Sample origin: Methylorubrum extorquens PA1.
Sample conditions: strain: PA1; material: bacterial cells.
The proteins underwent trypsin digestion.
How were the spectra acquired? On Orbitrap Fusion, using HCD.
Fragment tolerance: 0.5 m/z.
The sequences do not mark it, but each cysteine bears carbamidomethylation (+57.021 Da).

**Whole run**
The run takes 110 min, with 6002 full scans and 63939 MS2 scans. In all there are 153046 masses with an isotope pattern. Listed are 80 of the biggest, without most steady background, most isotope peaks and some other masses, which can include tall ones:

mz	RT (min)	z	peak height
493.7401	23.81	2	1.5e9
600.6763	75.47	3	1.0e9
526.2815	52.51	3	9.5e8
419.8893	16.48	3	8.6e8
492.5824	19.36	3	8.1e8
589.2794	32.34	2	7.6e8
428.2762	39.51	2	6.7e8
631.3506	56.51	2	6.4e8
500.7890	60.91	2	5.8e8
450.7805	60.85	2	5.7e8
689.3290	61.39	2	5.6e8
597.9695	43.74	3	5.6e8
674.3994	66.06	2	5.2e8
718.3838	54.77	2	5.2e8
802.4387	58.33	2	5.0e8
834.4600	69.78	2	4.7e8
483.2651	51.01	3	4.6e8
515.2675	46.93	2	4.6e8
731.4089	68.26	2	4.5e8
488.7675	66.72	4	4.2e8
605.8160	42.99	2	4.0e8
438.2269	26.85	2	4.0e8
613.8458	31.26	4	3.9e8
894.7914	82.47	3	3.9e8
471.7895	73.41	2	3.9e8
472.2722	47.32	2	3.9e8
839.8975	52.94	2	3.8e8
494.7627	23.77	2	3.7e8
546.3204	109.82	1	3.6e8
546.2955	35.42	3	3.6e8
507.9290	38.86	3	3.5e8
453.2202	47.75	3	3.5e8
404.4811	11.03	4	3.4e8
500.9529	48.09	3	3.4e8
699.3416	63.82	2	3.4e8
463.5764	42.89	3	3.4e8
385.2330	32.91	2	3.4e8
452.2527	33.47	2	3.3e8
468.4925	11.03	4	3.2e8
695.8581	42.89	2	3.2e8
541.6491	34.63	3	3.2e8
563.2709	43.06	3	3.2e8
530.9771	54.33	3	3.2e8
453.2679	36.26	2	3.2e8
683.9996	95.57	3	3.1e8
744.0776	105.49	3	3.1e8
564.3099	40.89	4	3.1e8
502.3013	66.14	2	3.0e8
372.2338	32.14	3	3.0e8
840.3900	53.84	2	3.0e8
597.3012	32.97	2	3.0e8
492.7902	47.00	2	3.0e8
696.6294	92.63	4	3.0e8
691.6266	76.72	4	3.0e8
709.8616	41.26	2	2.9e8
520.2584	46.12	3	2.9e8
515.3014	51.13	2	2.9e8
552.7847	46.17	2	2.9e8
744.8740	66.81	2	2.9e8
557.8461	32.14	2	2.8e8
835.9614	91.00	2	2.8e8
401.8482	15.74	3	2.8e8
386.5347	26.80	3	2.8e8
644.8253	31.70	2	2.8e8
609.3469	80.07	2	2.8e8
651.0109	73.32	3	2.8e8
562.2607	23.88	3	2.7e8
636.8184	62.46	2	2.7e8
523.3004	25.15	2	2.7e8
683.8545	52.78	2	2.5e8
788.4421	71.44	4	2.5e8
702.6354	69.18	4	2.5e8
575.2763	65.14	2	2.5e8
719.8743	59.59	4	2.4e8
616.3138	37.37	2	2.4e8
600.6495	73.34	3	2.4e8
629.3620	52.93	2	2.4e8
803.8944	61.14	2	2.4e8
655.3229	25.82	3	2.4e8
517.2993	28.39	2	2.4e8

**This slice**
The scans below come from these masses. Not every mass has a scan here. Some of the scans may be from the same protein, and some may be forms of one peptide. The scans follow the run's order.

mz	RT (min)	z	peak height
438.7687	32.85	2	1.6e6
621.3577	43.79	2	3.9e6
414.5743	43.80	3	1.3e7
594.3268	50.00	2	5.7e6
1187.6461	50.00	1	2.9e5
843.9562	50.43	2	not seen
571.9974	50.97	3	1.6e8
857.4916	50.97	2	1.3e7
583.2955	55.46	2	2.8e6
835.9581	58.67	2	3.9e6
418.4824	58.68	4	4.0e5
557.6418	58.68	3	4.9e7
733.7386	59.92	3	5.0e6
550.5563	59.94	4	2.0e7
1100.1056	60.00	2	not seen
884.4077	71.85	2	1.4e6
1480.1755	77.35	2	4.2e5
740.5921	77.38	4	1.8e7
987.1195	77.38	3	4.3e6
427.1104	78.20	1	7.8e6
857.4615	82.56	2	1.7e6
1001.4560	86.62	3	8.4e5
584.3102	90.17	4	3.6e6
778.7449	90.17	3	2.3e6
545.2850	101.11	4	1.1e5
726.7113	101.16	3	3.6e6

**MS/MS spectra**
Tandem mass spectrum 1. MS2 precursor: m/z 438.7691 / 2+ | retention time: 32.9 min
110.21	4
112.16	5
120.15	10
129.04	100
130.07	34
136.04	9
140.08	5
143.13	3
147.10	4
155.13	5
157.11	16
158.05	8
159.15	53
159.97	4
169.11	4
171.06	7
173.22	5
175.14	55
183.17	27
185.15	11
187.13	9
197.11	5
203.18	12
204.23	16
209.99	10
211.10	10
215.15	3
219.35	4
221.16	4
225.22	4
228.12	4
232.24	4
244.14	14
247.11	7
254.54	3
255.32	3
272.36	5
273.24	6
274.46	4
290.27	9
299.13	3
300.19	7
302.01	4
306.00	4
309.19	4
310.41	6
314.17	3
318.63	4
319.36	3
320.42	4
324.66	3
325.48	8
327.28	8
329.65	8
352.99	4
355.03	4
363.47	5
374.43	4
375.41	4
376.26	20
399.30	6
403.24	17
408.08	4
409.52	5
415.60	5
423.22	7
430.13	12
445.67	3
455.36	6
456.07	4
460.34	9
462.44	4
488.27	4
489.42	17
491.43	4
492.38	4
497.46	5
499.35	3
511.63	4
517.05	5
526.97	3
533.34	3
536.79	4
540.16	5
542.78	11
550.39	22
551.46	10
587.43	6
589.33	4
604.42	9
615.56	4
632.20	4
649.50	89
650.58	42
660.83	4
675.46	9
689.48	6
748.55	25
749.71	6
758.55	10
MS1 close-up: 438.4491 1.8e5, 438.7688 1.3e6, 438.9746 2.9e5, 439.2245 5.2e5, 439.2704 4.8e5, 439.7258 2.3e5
Ions assigned:
- 175.14: y1 +R
- 290.27: y2 +D
- 403.24: y3 +L
- 550.39: y4 +F
- 649.50: y5 +V
- 325.48: y5^2+
- 748.55: y6 +V
- 327.28: b3 +KVV
- 587.43: b5 +FL
- 157.11: y1-H2O
- 273.24: y2-NH3
- 533.34: y4-NH3
- 430.13: precursor-H2O^2+
- 120.15: imm F
- 551.46: y4 iso1
- 650.58: y5 iso1
- 749.71: y6 iso1
ID: KVVFLDR [very high]

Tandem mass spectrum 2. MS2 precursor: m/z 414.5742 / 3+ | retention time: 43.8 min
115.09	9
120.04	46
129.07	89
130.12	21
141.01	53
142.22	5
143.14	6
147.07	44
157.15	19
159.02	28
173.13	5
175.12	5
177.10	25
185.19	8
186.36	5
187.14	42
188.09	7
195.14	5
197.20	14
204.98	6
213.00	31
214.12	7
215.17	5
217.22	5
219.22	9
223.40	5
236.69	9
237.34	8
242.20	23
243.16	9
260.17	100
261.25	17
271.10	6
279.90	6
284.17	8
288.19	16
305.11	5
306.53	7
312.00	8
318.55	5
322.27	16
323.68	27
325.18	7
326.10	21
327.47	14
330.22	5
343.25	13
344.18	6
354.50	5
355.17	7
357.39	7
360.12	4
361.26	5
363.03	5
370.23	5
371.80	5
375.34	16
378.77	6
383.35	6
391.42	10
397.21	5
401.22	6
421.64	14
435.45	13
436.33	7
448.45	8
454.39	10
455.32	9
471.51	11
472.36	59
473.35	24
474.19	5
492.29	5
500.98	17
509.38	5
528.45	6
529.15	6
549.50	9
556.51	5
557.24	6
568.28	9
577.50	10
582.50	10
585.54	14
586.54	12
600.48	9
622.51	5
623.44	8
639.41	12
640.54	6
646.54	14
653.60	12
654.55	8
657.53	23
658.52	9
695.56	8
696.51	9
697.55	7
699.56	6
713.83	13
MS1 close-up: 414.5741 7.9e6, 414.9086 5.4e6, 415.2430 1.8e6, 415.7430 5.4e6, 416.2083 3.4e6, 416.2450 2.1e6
Ions assigned:
- 147.07: y1 +K
- 375.34: y3 +DL
- 472.36: y4 +P
- 585.54: y5 +L
- 421.64: y7^2+ +KQ
- 187.14: b2 +AD
- 288.19: b3 +T
- 401.22: b4 +L
- 657.53: b6 +KQ
- 129.07: y1-H2O
- 260.17: y2 or a3
- 473.35: y4 iso1
- 658.52: b6 iso1
ID: ADTLKQLPDLK [very high]

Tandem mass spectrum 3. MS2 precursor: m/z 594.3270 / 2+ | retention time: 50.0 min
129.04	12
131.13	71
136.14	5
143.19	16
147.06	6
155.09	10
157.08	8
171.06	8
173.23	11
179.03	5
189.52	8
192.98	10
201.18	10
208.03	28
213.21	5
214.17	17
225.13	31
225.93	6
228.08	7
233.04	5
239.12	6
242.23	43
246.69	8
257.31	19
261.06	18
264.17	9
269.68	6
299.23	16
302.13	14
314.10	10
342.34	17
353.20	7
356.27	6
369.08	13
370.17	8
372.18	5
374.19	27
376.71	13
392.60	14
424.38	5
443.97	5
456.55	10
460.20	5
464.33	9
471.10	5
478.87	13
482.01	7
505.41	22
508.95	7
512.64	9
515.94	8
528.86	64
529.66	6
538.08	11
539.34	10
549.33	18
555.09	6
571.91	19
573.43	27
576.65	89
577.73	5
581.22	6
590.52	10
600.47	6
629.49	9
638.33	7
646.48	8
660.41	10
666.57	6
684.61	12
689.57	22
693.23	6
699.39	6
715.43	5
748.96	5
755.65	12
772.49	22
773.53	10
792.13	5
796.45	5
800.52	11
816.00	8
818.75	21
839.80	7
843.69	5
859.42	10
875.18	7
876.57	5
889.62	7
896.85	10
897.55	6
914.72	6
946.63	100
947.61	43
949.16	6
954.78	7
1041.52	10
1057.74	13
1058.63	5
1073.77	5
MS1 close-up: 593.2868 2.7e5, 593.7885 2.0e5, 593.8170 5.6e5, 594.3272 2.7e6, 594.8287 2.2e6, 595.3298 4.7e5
Ions assigned:
- 147.06: y1 +K
- 261.06: y2 +N
- 374.19: y3 +I
- 505.41: y4 +M
- 576.65: y5 +A
- 689.57: y6 +I
- 818.75: y7 +E
- 889.62: y8 +A
- 946.63: y9 +G
- 538.08: y10^2+ +Q
- 242.23: b2 +LQ
- 299.23: b3 +G
- 1041.52: b10
- 356.27: y3-H2O
- 800.52: y7-H2O
- 1057.74: y10-NH3
- 528.86: y10-H2O^2+
- 225.13: b2-NH3
- 353.20: b4-NH3
- 666.57: b7-NH3
- 796.45: b8-H2O
- 214.17: a2
- 342.34: a4
- 577.73: y5 iso1
- 947.61: y9 iso1
- 1058.63: y10-NH3 iso1
ID: LQGAEIAMINK [very high]

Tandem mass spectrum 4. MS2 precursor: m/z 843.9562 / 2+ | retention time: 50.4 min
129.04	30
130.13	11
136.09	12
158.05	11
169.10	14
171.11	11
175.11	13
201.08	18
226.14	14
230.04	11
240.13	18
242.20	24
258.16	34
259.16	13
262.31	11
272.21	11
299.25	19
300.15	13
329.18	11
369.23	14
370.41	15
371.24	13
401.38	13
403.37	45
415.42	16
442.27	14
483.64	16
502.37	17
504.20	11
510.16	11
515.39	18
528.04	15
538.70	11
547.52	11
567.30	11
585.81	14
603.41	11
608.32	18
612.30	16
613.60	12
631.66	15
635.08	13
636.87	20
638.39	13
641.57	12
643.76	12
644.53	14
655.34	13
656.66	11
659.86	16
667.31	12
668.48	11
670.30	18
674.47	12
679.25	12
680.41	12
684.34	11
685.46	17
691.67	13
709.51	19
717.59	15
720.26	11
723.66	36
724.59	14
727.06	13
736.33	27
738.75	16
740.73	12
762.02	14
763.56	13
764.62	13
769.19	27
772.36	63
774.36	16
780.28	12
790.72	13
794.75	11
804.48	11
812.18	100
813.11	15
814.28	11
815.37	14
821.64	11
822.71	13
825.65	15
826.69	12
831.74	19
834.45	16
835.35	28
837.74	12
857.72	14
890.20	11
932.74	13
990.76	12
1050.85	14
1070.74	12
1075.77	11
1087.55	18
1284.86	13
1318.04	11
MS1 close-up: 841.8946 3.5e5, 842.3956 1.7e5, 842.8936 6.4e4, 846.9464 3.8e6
Compared with scan 3, the neutral mass is about 499.26 Da heavier. Recurring here: scan 3's b2 and b3. Moved by the same mass: that scan's y5 to 1075.77 (y9 here).
Ions assigned:
- 175.11: y1 +R
- 403.37: y3 +PM
- 502.37: y4 +V
- 857.72: y7 +INK
- 1075.77: y9 +AM[Oxidation]
- 723.66: y13^2+
- 242.20: b2 +LQ
- 299.25: b3 +G
- 370.41: b4 +A
- 612.30: b6 +EI
- 1284.86: b12
ID: LQGAEIAM[Oxidation]INKVPMR [very high]

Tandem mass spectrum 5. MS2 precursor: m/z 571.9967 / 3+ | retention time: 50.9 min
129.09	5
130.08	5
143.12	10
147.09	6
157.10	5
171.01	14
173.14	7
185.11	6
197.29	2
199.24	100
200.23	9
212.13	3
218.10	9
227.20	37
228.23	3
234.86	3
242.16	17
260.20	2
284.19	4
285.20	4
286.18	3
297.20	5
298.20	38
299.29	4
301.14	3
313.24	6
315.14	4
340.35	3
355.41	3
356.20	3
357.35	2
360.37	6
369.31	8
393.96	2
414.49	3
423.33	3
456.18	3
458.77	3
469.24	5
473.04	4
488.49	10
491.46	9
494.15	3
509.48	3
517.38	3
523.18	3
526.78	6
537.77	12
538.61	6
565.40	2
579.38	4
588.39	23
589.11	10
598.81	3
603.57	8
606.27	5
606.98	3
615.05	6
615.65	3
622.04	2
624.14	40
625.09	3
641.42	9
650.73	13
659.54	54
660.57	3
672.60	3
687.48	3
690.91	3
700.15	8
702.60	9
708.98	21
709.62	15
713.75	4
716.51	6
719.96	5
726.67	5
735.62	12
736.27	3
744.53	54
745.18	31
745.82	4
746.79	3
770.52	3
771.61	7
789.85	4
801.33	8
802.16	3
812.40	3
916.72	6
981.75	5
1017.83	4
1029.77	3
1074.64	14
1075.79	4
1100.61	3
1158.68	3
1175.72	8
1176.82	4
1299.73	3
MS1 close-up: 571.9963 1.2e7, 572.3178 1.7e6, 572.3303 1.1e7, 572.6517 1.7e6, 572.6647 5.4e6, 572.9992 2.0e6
Ions assigned:
- 147.09: y1 +K
- 218.10: y2 +A
- 360.37: y4 +AA
- 488.49: y5 +K
- 702.60: y7 +VD
- 458.77: y9^2+ +DV
- 509.48: y10^2+ +T
- 1074.64: y11 +G
- 537.77: y11^2+
- 1175.72: y12 +T
- 588.39: y12^2+
- 624.14: y13^2+ +A
- 659.54: y14^2+ +A
- 708.98: y15^2+ +V
- 744.53: y16^2+ +A
- 227.20: b2 +LI
- 298.20: b3 +A
- 735.62: y16-H2O^2+
- 199.24: a2
- 650.73: y14-H2O^2+ or y14-NH3^2+
- 801.33: y8 or y17^2+
- 1075.79: y11 iso1
- 1176.82: y12 iso1
ID: LIAVAATGTDVVDKAAAK [very high]

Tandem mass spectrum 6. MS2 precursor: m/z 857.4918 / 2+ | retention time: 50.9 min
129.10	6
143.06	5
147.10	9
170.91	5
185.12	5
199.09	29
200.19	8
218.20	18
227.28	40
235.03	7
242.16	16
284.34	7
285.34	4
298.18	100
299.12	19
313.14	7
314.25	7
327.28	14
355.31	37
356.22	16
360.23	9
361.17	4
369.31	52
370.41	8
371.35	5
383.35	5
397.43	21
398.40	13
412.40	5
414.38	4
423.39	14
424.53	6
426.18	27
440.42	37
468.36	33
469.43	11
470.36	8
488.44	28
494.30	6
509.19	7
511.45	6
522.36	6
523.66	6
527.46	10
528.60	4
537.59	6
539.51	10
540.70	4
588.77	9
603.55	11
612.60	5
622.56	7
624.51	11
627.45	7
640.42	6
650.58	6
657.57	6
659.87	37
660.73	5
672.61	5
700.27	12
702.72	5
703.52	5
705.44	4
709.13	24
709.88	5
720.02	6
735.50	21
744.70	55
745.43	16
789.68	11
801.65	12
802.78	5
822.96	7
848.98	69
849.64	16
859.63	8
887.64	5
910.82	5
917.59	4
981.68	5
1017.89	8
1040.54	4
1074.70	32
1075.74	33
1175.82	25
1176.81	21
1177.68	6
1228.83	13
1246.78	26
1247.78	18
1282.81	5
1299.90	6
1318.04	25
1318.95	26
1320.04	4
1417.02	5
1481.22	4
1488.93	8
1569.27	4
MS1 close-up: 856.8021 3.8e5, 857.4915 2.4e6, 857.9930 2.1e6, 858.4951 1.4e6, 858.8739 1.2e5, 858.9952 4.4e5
The same neutral mass as scan 5, at another charge and at about the same time. Shared peaks include scan 5's y2, y4, y5, y11, y12, y12^2+, y15^2+ and y16^2+.
Ions assigned:
- 147.10: y1 +K
- 218.20: y2 +A
- 360.23: y4 +AA
- 488.44: y5 +K
- 603.55: y6 +D
- 801.65: y8 +VV
- 1074.70: y11 +GTD
- 1175.82: y12 +T
- 588.77: y12^2+
- 1246.78: y13 +A
- 1417.02: y15 +VA
- 709.13: y15^2+
- 744.70: y16^2+ +A
- 227.28: b2 +LI
- 298.18: b3 +A
- 397.43: b4 +V
- 468.36: b5 +A
- 539.51: b6 +A
- 640.42: b7 +T
- 1228.83: y13-H2O
- 1299.90: y14-H2O
- 735.50: y16-H2O^2+
- 622.56: b7-H2O
- 369.31: a4
- 440.42: a5
- 511.45: a6
- 612.60: a7
- 848.98: precursor-H2O^2+
- 469.43: b5 iso1
- 540.70: b6 iso1
- 802.78: y8 iso1
- 1176.81: y12 iso1
- 1247.78: y13 iso1
ID: LIAVAATGTDVVDKAAAK [very high]

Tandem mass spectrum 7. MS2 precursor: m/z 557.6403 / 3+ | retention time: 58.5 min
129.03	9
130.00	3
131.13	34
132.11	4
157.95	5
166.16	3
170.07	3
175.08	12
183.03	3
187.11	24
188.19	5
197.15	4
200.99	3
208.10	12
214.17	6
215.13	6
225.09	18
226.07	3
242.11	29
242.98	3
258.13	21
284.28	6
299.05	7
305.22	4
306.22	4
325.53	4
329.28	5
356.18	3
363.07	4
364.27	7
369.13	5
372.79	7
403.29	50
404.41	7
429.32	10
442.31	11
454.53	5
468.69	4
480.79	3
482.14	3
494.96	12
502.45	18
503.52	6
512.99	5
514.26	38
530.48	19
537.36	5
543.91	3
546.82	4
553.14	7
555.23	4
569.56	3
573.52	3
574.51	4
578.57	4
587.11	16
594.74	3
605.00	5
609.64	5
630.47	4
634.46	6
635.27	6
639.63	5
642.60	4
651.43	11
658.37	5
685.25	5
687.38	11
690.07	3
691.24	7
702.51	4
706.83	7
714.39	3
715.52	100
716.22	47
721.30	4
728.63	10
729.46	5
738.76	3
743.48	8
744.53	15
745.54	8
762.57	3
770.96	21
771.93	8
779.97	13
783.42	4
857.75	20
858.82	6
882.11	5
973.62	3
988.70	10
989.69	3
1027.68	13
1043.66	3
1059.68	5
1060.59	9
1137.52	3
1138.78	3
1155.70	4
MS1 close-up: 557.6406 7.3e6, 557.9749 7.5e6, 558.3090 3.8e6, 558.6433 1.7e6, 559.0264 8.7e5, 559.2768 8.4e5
Relative to scan 4, this peptide measures about 16.00 Da lighter. The peaks in common include scan 4's b2, y1, y3, y4 and y7. Moved by the same mass, divided by the ion's charge: scan 4's y9 to 1059.68, y13^2+ to 715.52.
Ions assigned:
- 175.08: y1 +R
- 403.29: y3 +PM
- 502.45: y4 +V
- 630.47: y5 +K
- 744.53: y6 +N
- 857.75: y7 +I
- 429.32: y7^2+
- 988.70: y8 +M
- 494.96: y8^2+
- 1059.68: y9 +A
- 530.48: y9^2+
- 587.11: y10^2+ +I
- 651.43: y11^2+ +E
- 715.52: y13^2+ +GA
- 242.11: b2 +LQ
- 514.26: y14-H2O^3+
- 225.09: b2-NH3
- 404.41: y3 iso1
- 503.52: y4 iso1
- 745.54: y6 iso1
- 858.82: y7 iso1
- 989.69: y8 iso1
ID: LQGAEIAMINKVPMR [very high]

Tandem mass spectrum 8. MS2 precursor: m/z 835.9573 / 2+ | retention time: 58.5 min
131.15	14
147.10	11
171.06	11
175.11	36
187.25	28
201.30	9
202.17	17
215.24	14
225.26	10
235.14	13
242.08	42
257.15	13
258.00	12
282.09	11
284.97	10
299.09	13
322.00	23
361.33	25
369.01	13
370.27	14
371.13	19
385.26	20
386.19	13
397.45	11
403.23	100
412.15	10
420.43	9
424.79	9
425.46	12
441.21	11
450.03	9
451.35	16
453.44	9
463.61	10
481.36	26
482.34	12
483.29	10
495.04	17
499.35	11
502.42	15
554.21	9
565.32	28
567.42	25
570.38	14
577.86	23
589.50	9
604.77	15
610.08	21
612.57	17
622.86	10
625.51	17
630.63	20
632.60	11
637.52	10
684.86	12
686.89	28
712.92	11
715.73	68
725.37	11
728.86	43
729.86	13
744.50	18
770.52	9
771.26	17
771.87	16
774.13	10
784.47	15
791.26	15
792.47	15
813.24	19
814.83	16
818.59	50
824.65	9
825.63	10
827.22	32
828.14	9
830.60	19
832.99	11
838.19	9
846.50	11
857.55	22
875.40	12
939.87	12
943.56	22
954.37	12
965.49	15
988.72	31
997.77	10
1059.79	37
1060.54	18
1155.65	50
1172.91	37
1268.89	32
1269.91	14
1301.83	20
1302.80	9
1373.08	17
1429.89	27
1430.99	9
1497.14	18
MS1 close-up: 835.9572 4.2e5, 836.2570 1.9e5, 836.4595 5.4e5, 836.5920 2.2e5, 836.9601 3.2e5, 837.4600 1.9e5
Same neutral mass as scan 7, at another charge and at about the same time. Recurring here: that scan's y4, y5, y6, y7, y8, y8^2+, y9 and y13^2+.
Ions assigned:
- 175.11: y1 +R
- 403.23: y3 +PM
- 502.42: y4 +V
- 630.63: y5 +K
- 744.50: y6 +N
- 857.55: y7 +I
- 988.72: y8 +M
- 495.04: y8^2+
- 1059.79: y9 +A
- 1172.91: y10 +I
- 1301.83: y11 +E
- 1429.89: y13 +GA
- 715.73: y13^2+
- 242.08: b2 +LQ
- 299.09: b3 +G
- 370.27: b4 +A
- 499.35: b5 +E
- 1268.89: b12
- 385.26: y3-H2O
- 225.26: b2-NH3
- 481.36: b5-H2O
- 612.57: b6 or y5-H2O
- 827.22: precursor-H2O^2+
- 1269.91: b12 iso1
- 1302.80: y11 iso1
- 1430.99: y13 iso1
ID: LQGAEIAMINKVPMR [very high]

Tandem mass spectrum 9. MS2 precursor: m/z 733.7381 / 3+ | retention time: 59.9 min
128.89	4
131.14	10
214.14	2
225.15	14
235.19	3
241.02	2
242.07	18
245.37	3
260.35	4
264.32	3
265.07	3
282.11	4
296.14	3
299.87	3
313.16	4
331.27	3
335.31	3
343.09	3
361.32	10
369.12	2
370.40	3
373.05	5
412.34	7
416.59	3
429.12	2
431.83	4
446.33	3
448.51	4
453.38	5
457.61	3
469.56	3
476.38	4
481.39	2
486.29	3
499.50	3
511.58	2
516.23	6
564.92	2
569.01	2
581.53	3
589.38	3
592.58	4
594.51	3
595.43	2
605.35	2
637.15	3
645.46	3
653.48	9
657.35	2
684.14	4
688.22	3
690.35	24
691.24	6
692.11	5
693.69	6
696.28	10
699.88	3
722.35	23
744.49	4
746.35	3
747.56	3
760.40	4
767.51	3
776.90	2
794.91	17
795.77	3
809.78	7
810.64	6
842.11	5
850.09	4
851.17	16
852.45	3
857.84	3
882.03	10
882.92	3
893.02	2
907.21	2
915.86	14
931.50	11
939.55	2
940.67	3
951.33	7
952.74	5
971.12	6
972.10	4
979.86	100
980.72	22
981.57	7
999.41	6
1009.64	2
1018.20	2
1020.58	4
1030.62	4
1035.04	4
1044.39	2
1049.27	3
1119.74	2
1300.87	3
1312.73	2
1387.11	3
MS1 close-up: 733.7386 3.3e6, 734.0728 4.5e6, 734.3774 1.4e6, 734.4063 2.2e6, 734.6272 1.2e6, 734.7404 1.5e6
Compared with scan 8, the neutral mass is about 528.29 Da heavier. Recurring here: scan 8's b2. Shifted by that mass, divided by the ion's charge: scan 8's y3 to 931.50 (y8 here), y4 to 1030.62 (y9 here), y13^2+ to 979.86 (y18^2+ here).
Ions assigned:
- 361.32: y3 +TLK
- 476.38: y4 +D
- 931.50: y8
- 1030.62: y9 +V
- 794.91: y14^2+
- 851.17: y15^2+ +I
- 915.86: y16^2+ +E
- 979.86: y18^2+ +GA
- 653.48: y18^3+
- 696.28: y19^3+ +Q
- 242.07: b2 +LQ
- 225.15: b2-NH3
- 214.14: a2
ID: LQGAEIAMINKVPMRADTLK [very high]

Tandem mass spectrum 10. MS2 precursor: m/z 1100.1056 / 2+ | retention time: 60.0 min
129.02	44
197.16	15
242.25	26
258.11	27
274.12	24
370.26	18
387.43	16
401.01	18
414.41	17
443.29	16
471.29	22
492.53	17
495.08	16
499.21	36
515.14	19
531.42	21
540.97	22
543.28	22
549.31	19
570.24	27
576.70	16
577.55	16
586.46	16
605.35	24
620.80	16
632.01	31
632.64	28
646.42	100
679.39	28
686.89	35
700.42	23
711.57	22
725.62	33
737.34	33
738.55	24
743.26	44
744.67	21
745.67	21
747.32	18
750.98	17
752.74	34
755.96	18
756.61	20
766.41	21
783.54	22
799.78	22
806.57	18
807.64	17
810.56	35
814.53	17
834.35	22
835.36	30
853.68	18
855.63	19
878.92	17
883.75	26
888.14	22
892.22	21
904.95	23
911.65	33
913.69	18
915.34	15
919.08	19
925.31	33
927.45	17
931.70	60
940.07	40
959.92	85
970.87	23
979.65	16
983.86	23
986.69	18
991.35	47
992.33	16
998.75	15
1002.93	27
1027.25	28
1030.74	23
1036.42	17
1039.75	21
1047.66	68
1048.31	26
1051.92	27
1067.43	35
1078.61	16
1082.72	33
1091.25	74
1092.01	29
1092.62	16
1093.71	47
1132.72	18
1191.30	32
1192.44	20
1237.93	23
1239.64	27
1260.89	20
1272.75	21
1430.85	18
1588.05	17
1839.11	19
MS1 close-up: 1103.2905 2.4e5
Same neutral mass as scan 9, in a different charge state and at about the same time. The peaks in common include that scan's b2, y8, y9 and y18^2+.
Ions assigned:
- 834.35: y7
- 931.70: y8 +P
- 1030.74: y9 +V
- 1272.75: y11 +NK
- 1588.05: y14 +AMI
- 979.65: y18^2+
- 242.25: b2 +LQ
- 370.26: b4 +GA
- 499.21: b5 +E
- 814.53: b8 +IAM
- 927.45: b9 +I
- 1839.11: b17
- 1027.25: b19^2+ +TL
- 129.02: y1-H2O
- 471.29: a5
- 1091.25: precursor-H2O^2+
ID: LQGAEIAMINKVPMRADTLK [high]

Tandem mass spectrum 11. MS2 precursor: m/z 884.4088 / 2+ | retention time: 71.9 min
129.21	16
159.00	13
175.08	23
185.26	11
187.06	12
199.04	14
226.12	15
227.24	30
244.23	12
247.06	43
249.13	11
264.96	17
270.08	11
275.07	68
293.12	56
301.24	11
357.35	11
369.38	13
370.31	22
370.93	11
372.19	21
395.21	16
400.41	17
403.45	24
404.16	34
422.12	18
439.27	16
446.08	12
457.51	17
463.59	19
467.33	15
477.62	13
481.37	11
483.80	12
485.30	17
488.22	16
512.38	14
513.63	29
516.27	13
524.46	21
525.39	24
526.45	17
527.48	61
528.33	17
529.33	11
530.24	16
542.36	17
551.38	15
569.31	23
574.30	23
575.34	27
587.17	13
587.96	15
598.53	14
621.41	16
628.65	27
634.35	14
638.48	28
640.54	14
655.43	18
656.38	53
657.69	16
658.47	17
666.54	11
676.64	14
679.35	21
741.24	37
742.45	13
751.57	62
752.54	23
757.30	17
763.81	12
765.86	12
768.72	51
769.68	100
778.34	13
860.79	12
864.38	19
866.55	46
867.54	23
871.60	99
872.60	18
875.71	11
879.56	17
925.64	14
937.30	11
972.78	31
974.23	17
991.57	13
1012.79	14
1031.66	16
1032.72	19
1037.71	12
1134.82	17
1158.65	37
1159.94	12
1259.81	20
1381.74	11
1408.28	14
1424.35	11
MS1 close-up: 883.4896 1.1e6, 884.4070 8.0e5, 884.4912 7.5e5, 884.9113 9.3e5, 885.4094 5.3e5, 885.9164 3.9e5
Ions assigned:
- 175.08: y1 +R
- 403.45: y3 +VE
- 516.27: y4 +I
- 871.60: y7 +PEE
- 972.78: y8 +T
- 1158.65: y9 +W
- 1259.81: y10 +T
- 293.12: b2 +EY
- 422.12: b3 +E
- 275.07: b2-H2O
- 404.16: b3-H2O
- 778.34: b6-H2O
- 481.37: a4
- 875.71: precursor-H2O^2+
- 159.00: imm W
- 872.60: y7 iso1
ID: EYESTWTPEEIVER [very high]

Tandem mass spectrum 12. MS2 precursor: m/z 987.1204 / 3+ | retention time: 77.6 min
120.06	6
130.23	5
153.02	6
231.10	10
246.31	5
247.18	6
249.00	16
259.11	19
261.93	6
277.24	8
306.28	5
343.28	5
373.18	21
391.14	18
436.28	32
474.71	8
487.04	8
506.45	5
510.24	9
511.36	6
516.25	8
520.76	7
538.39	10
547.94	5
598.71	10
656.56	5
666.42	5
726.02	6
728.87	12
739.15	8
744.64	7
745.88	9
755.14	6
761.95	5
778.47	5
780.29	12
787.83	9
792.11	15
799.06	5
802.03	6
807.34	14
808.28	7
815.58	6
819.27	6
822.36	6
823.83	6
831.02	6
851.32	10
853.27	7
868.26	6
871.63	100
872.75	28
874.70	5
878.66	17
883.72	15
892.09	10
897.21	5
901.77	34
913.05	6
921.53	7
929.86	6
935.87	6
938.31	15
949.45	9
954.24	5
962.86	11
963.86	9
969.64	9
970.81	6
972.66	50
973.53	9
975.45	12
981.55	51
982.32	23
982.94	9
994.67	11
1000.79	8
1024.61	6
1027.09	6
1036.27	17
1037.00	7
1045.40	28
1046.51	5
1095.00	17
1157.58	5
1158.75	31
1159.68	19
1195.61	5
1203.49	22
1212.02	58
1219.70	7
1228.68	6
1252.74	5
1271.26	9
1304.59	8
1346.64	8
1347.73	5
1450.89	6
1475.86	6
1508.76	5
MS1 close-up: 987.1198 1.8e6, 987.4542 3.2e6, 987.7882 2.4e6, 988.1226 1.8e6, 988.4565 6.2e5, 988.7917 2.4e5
Against scan 11, the neutral mass is about 1191.54 Da heavier. Recurring here: scan 11's y7, y8 and y9.
Ions assigned:
- 871.63: y7
- 436.28: y7^2+
- 972.66: y8 +T
- 487.04: y8^2+
- 1158.75: y9 +W
- 1475.86: y12 +EST
- 1095.00: y17^2+
- 1212.02: y19^2+ +PH
- 277.24: b2 +EF
- 538.39: b4 +NF
- 807.34: b12^2+
- 901.77: b14^2+ +ST
- 994.67: b15^2+ +W
- 1045.40: b16^2+ +T
- 1036.27: b16-H2O^2+
- 851.32: b13^2+ or y20-H2O^3+
- 981.55: precursor-H2O^3+
- 872.75: y7 iso1
- 973.53: y8 iso1
- 1159.68: y9 iso1
ID: EFNFPHEYKEYESTWTPEEIVER [very high]

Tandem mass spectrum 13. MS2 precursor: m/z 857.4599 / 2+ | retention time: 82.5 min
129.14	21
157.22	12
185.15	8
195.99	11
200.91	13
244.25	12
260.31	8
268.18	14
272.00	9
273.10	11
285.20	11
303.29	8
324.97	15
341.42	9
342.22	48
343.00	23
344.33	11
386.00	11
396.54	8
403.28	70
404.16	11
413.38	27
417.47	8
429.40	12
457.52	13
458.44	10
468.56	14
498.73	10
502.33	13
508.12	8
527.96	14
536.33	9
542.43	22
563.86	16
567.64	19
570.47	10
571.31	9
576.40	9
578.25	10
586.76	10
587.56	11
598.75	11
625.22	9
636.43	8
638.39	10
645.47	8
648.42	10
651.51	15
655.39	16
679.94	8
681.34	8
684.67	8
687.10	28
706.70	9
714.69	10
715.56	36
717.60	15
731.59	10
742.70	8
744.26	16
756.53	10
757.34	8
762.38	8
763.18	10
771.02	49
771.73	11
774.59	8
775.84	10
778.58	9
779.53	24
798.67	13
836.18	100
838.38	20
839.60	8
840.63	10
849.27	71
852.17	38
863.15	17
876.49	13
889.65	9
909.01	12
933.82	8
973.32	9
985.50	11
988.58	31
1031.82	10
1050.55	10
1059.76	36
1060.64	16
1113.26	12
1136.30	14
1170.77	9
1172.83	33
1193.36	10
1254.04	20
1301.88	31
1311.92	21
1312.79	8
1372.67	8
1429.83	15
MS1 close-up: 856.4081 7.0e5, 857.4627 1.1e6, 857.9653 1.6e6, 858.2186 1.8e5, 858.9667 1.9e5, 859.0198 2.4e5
Against scan 8, the neutral mass is about 43.01 Da heavier. The peaks in common include scan 8's y3, y4, y8, y9, y10, y11, y13 and y13^2+. Shifted by that mass: scan 8's b2 to 285.20, b3 to 342.22, b4 to 413.38, b5 to 542.43, b12 to 1311.92.
Ions assigned:
- 403.28: y3 +PMR
- 502.33: y4 +V
- 429.40: y7^2+ +INK
- 988.58: y8 +M
- 1059.76: y9 +A
- 1172.83: y10 +I
- 1301.88: y11 +E
- 651.51: y11^2+
- 687.10: y12^2+ +A
- 1429.83: y13 +G
- 715.56: y13^2+
- 779.53: y14^2+ +Q
- 157.22: b1 +[Carbamyl]-L
- 285.20: b2 +Q
- 342.22: b3 +G
- 413.38: b4 +A
- 542.43: b5 +E
- 655.39: b6 +I
- 1311.92: b12
- 396.54: b4-NH3
- 638.39: b6-NH3
- 840.63: y7-NH3 or b8-NH3
- 404.16: y3 iso1
- 1060.64: y9 iso1
- 1312.79: b12 iso1
ID: [Carbamyl]-LQGAEIAMINKVPMR [high]

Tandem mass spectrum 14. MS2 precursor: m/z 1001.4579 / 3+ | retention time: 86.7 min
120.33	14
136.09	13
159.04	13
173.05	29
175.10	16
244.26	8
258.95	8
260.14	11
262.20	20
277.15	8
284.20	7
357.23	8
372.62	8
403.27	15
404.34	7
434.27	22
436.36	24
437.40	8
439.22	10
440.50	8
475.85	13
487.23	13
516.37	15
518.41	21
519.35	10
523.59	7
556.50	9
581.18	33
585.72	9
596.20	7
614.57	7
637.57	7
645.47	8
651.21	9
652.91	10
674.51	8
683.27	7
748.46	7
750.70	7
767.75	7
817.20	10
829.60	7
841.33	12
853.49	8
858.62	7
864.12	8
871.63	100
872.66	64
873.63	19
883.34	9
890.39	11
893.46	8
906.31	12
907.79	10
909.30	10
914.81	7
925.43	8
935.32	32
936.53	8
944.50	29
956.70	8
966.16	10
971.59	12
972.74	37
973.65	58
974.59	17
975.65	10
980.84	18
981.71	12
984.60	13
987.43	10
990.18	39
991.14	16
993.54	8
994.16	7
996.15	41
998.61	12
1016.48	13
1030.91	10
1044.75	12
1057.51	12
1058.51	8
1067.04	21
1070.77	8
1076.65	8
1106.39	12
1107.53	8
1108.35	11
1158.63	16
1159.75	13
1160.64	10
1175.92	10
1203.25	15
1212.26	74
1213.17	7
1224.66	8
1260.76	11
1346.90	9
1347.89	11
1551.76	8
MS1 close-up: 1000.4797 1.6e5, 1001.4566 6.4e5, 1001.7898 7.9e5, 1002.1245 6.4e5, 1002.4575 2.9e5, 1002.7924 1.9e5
Relative to scan 12, this peptide measures about 43.01 Da heavier. The peaks in common include that scan's y7, y7^2+, y8 and y9. Moved by the same mass: scan 12's b4 to 581.18.
Ions assigned:
- 175.10: y1 +R
- 403.27: y3 +VE
- 516.37: y4 +I
- 258.95: y4^2+
- 645.47: y5 +E
- 871.63: y7 +PE
- 436.36: y7^2+
- 972.74: y8 +T
- 1158.63: y9 +W
- 1346.90: y11 +ST
- 173.05: b1 +[Carbamyl]-E
- 434.27: b3 +FN
- 581.18: b4 +F
- 944.50: b7 +PHE
- 853.49: y7-H2O
- 1057.51: b16-H2O^2+
- 120.33: imm F
- 136.09: imm Y
- 159.04: imm W
- 1159.75: y9 iso1
ID: [Carbamyl]-EFNFPHEYKEYESTWTPEEIVER [high]

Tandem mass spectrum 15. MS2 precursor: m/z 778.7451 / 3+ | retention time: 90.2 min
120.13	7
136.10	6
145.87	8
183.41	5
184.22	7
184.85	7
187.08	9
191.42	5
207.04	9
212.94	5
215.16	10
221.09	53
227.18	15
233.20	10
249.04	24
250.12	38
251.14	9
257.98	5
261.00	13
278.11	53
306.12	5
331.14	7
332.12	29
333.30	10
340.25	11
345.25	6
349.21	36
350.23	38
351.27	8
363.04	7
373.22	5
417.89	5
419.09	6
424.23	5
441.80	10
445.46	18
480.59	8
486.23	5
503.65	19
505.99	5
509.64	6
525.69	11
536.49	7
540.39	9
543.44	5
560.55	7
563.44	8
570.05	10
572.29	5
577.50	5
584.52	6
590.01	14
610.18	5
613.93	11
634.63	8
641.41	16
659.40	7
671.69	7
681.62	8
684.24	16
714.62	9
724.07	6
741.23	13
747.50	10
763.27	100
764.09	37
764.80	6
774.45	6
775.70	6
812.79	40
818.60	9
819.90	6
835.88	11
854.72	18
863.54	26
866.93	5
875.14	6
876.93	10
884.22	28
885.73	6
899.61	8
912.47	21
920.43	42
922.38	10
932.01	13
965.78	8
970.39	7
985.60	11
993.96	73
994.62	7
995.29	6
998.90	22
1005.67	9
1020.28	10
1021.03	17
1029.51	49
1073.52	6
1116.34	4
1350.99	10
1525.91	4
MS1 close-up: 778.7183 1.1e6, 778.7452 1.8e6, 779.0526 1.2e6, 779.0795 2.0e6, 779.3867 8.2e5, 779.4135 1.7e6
Ions assigned:
- 714.62: y12^2+
- 763.27: y13^2+ +P
- 812.79: y14^2+ +V
- 920.43: y16^2+ +NT
- 613.93: y16^3+
- 993.96: y17^2+ +F
- 1029.51: y18^2+ +A
- 278.11: b2 +NY
- 349.21: b3 +A
- 610.18: b5 +FN
- 1020.28: y18-H2O^2+
- 261.00: b2-NH3
- 250.12: a2
- 332.12: b3-NH3 or y5^2+
- 120.13: imm F
- 136.10: imm Y
ID: NYAFNTVPEHVVGLMFALRR [very high]

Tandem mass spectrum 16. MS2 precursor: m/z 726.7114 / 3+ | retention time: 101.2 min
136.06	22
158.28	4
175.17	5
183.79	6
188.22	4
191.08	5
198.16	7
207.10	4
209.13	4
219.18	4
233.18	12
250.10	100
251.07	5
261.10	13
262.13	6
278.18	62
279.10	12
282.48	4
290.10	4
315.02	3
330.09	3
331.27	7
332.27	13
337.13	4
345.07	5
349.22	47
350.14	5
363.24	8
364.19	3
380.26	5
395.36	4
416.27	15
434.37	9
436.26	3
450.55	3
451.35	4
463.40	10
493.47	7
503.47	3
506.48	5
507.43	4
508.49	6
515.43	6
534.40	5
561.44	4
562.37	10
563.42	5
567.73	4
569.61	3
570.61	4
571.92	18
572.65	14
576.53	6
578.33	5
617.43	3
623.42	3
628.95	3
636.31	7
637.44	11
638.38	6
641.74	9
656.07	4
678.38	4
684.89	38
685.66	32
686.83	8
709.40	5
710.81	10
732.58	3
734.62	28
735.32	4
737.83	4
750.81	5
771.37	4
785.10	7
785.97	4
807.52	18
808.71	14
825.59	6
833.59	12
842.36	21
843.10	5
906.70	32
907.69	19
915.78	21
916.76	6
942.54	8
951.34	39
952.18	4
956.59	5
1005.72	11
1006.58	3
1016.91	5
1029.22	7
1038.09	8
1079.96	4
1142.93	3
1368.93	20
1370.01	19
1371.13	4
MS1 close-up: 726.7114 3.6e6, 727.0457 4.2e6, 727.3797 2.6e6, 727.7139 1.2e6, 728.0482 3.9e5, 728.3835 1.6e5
Relative to scan 15, this peptide measures about 156.10 Da lighter. The peaks in common include scan 15's b2 and b3. Shifted by that mass, divided by the ion's charge: that scan's y13^2+ to 684.89 (y12^2+ here), y14^2+ to 734.62 (y13^2+ here), y16^2+ to 842.36 (y15^2+ here), y17^2+ to 915.78 (y16^2+ here), y18^2+ to 951.34 (y17^2+ here).
Ions assigned:
- 175.17: y1 +R
- 506.48: y4 +FAL
- 637.44: y5 +M
- 807.52: y7 +GL
- 906.70: y8 +V
- 1005.72: y9 +V
- 503.47: y9^2+
- 571.92: y10^2+ +H
- 1368.93: y12 +PE
- 684.89: y12^2+
- 734.62: y13^2+ +V
- 785.10: y14^2+ +T
- 842.36: y15^2+ +N
- 915.78: y16^2+ +F
- 951.34: y17^2+ +A
- 278.18: b2 +NY
- 349.22: b3 +A
- 261.10: b2-NH3
- 331.27: b3-H2O
- 332.27: b3-NH3
- 250.10: a2
- 136.06: imm Y
- 350.14: b3 iso1
- 907.69: y8 iso1
- 1006.58: y9 iso1
- 1370.01: y12 iso1
ID: NYAFNTVPEHVVGLMFALR [very high]

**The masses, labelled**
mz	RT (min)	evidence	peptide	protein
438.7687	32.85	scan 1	KVVFLDR	hprA
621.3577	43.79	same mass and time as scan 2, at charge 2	ADTLKQLPDLK	hprA
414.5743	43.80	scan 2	ADTLKQLPDLK	hprA
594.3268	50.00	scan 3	LQGAEIAMINK	hprA
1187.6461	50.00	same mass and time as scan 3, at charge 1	LQGAEIAMINK	hprA
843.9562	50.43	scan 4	LQGAEIAM[Oxidation]INKVPMR	hprA
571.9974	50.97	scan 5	LIAVAATGTDVVDKAAAK	hprA
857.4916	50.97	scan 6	LIAVAATGTDVVDKAAAK	hprA
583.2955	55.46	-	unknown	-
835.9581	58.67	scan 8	LQGAEIAMINKVPMR	hprA
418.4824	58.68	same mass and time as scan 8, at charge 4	LQGAEIAMINKVPMR	hprA
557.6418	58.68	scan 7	LQGAEIAMINKVPMR	hprA
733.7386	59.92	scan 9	LQGAEIAMINKVPMRADTLK	hprA
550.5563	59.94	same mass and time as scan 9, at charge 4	LQGAEIAMINKVPMRADTLK	hprA
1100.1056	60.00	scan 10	LQGAEIAMINKVPMRADTLK	hprA
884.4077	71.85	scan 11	EYESTWTPEEIVER	hprA
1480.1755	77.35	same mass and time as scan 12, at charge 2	EFNFPHEYKEYESTWTPEEIVER	hprA
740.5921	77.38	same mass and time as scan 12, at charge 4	EFNFPHEYKEYESTWTPEEIVER	hprA
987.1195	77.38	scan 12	EFNFPHEYKEYESTWTPEEIVER	hprA
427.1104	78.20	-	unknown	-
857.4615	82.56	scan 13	[Carbamyl]-LQGAEIAMINKVPMR	hprA
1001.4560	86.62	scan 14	[Carbamyl]-EFNFPHEYKEYESTWTPEEIVER	hprA
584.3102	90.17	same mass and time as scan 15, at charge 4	NYAFNTVPEHVVGLMFALRR	hprA
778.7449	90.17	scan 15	NYAFNTVPEHVVGLMFALRR	hprA
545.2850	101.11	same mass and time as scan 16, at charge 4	NYAFNTVPEHVVGLMFALR	hprA
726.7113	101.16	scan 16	NYAFNTVPEHVVGLMFALR	hprA

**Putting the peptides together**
- Scans 1, 2, 3, 4, 5, 6, 7, 8, 9, 10, 11, 12, 13, 14, 15 and 16: 10 peptides of Glycerate dehydrogenase (hprA, A0A1S1P8W2, Methylorubrum extorquens). These scans cover residues 4-10, 19-85 and 96-115 of its 314 residues.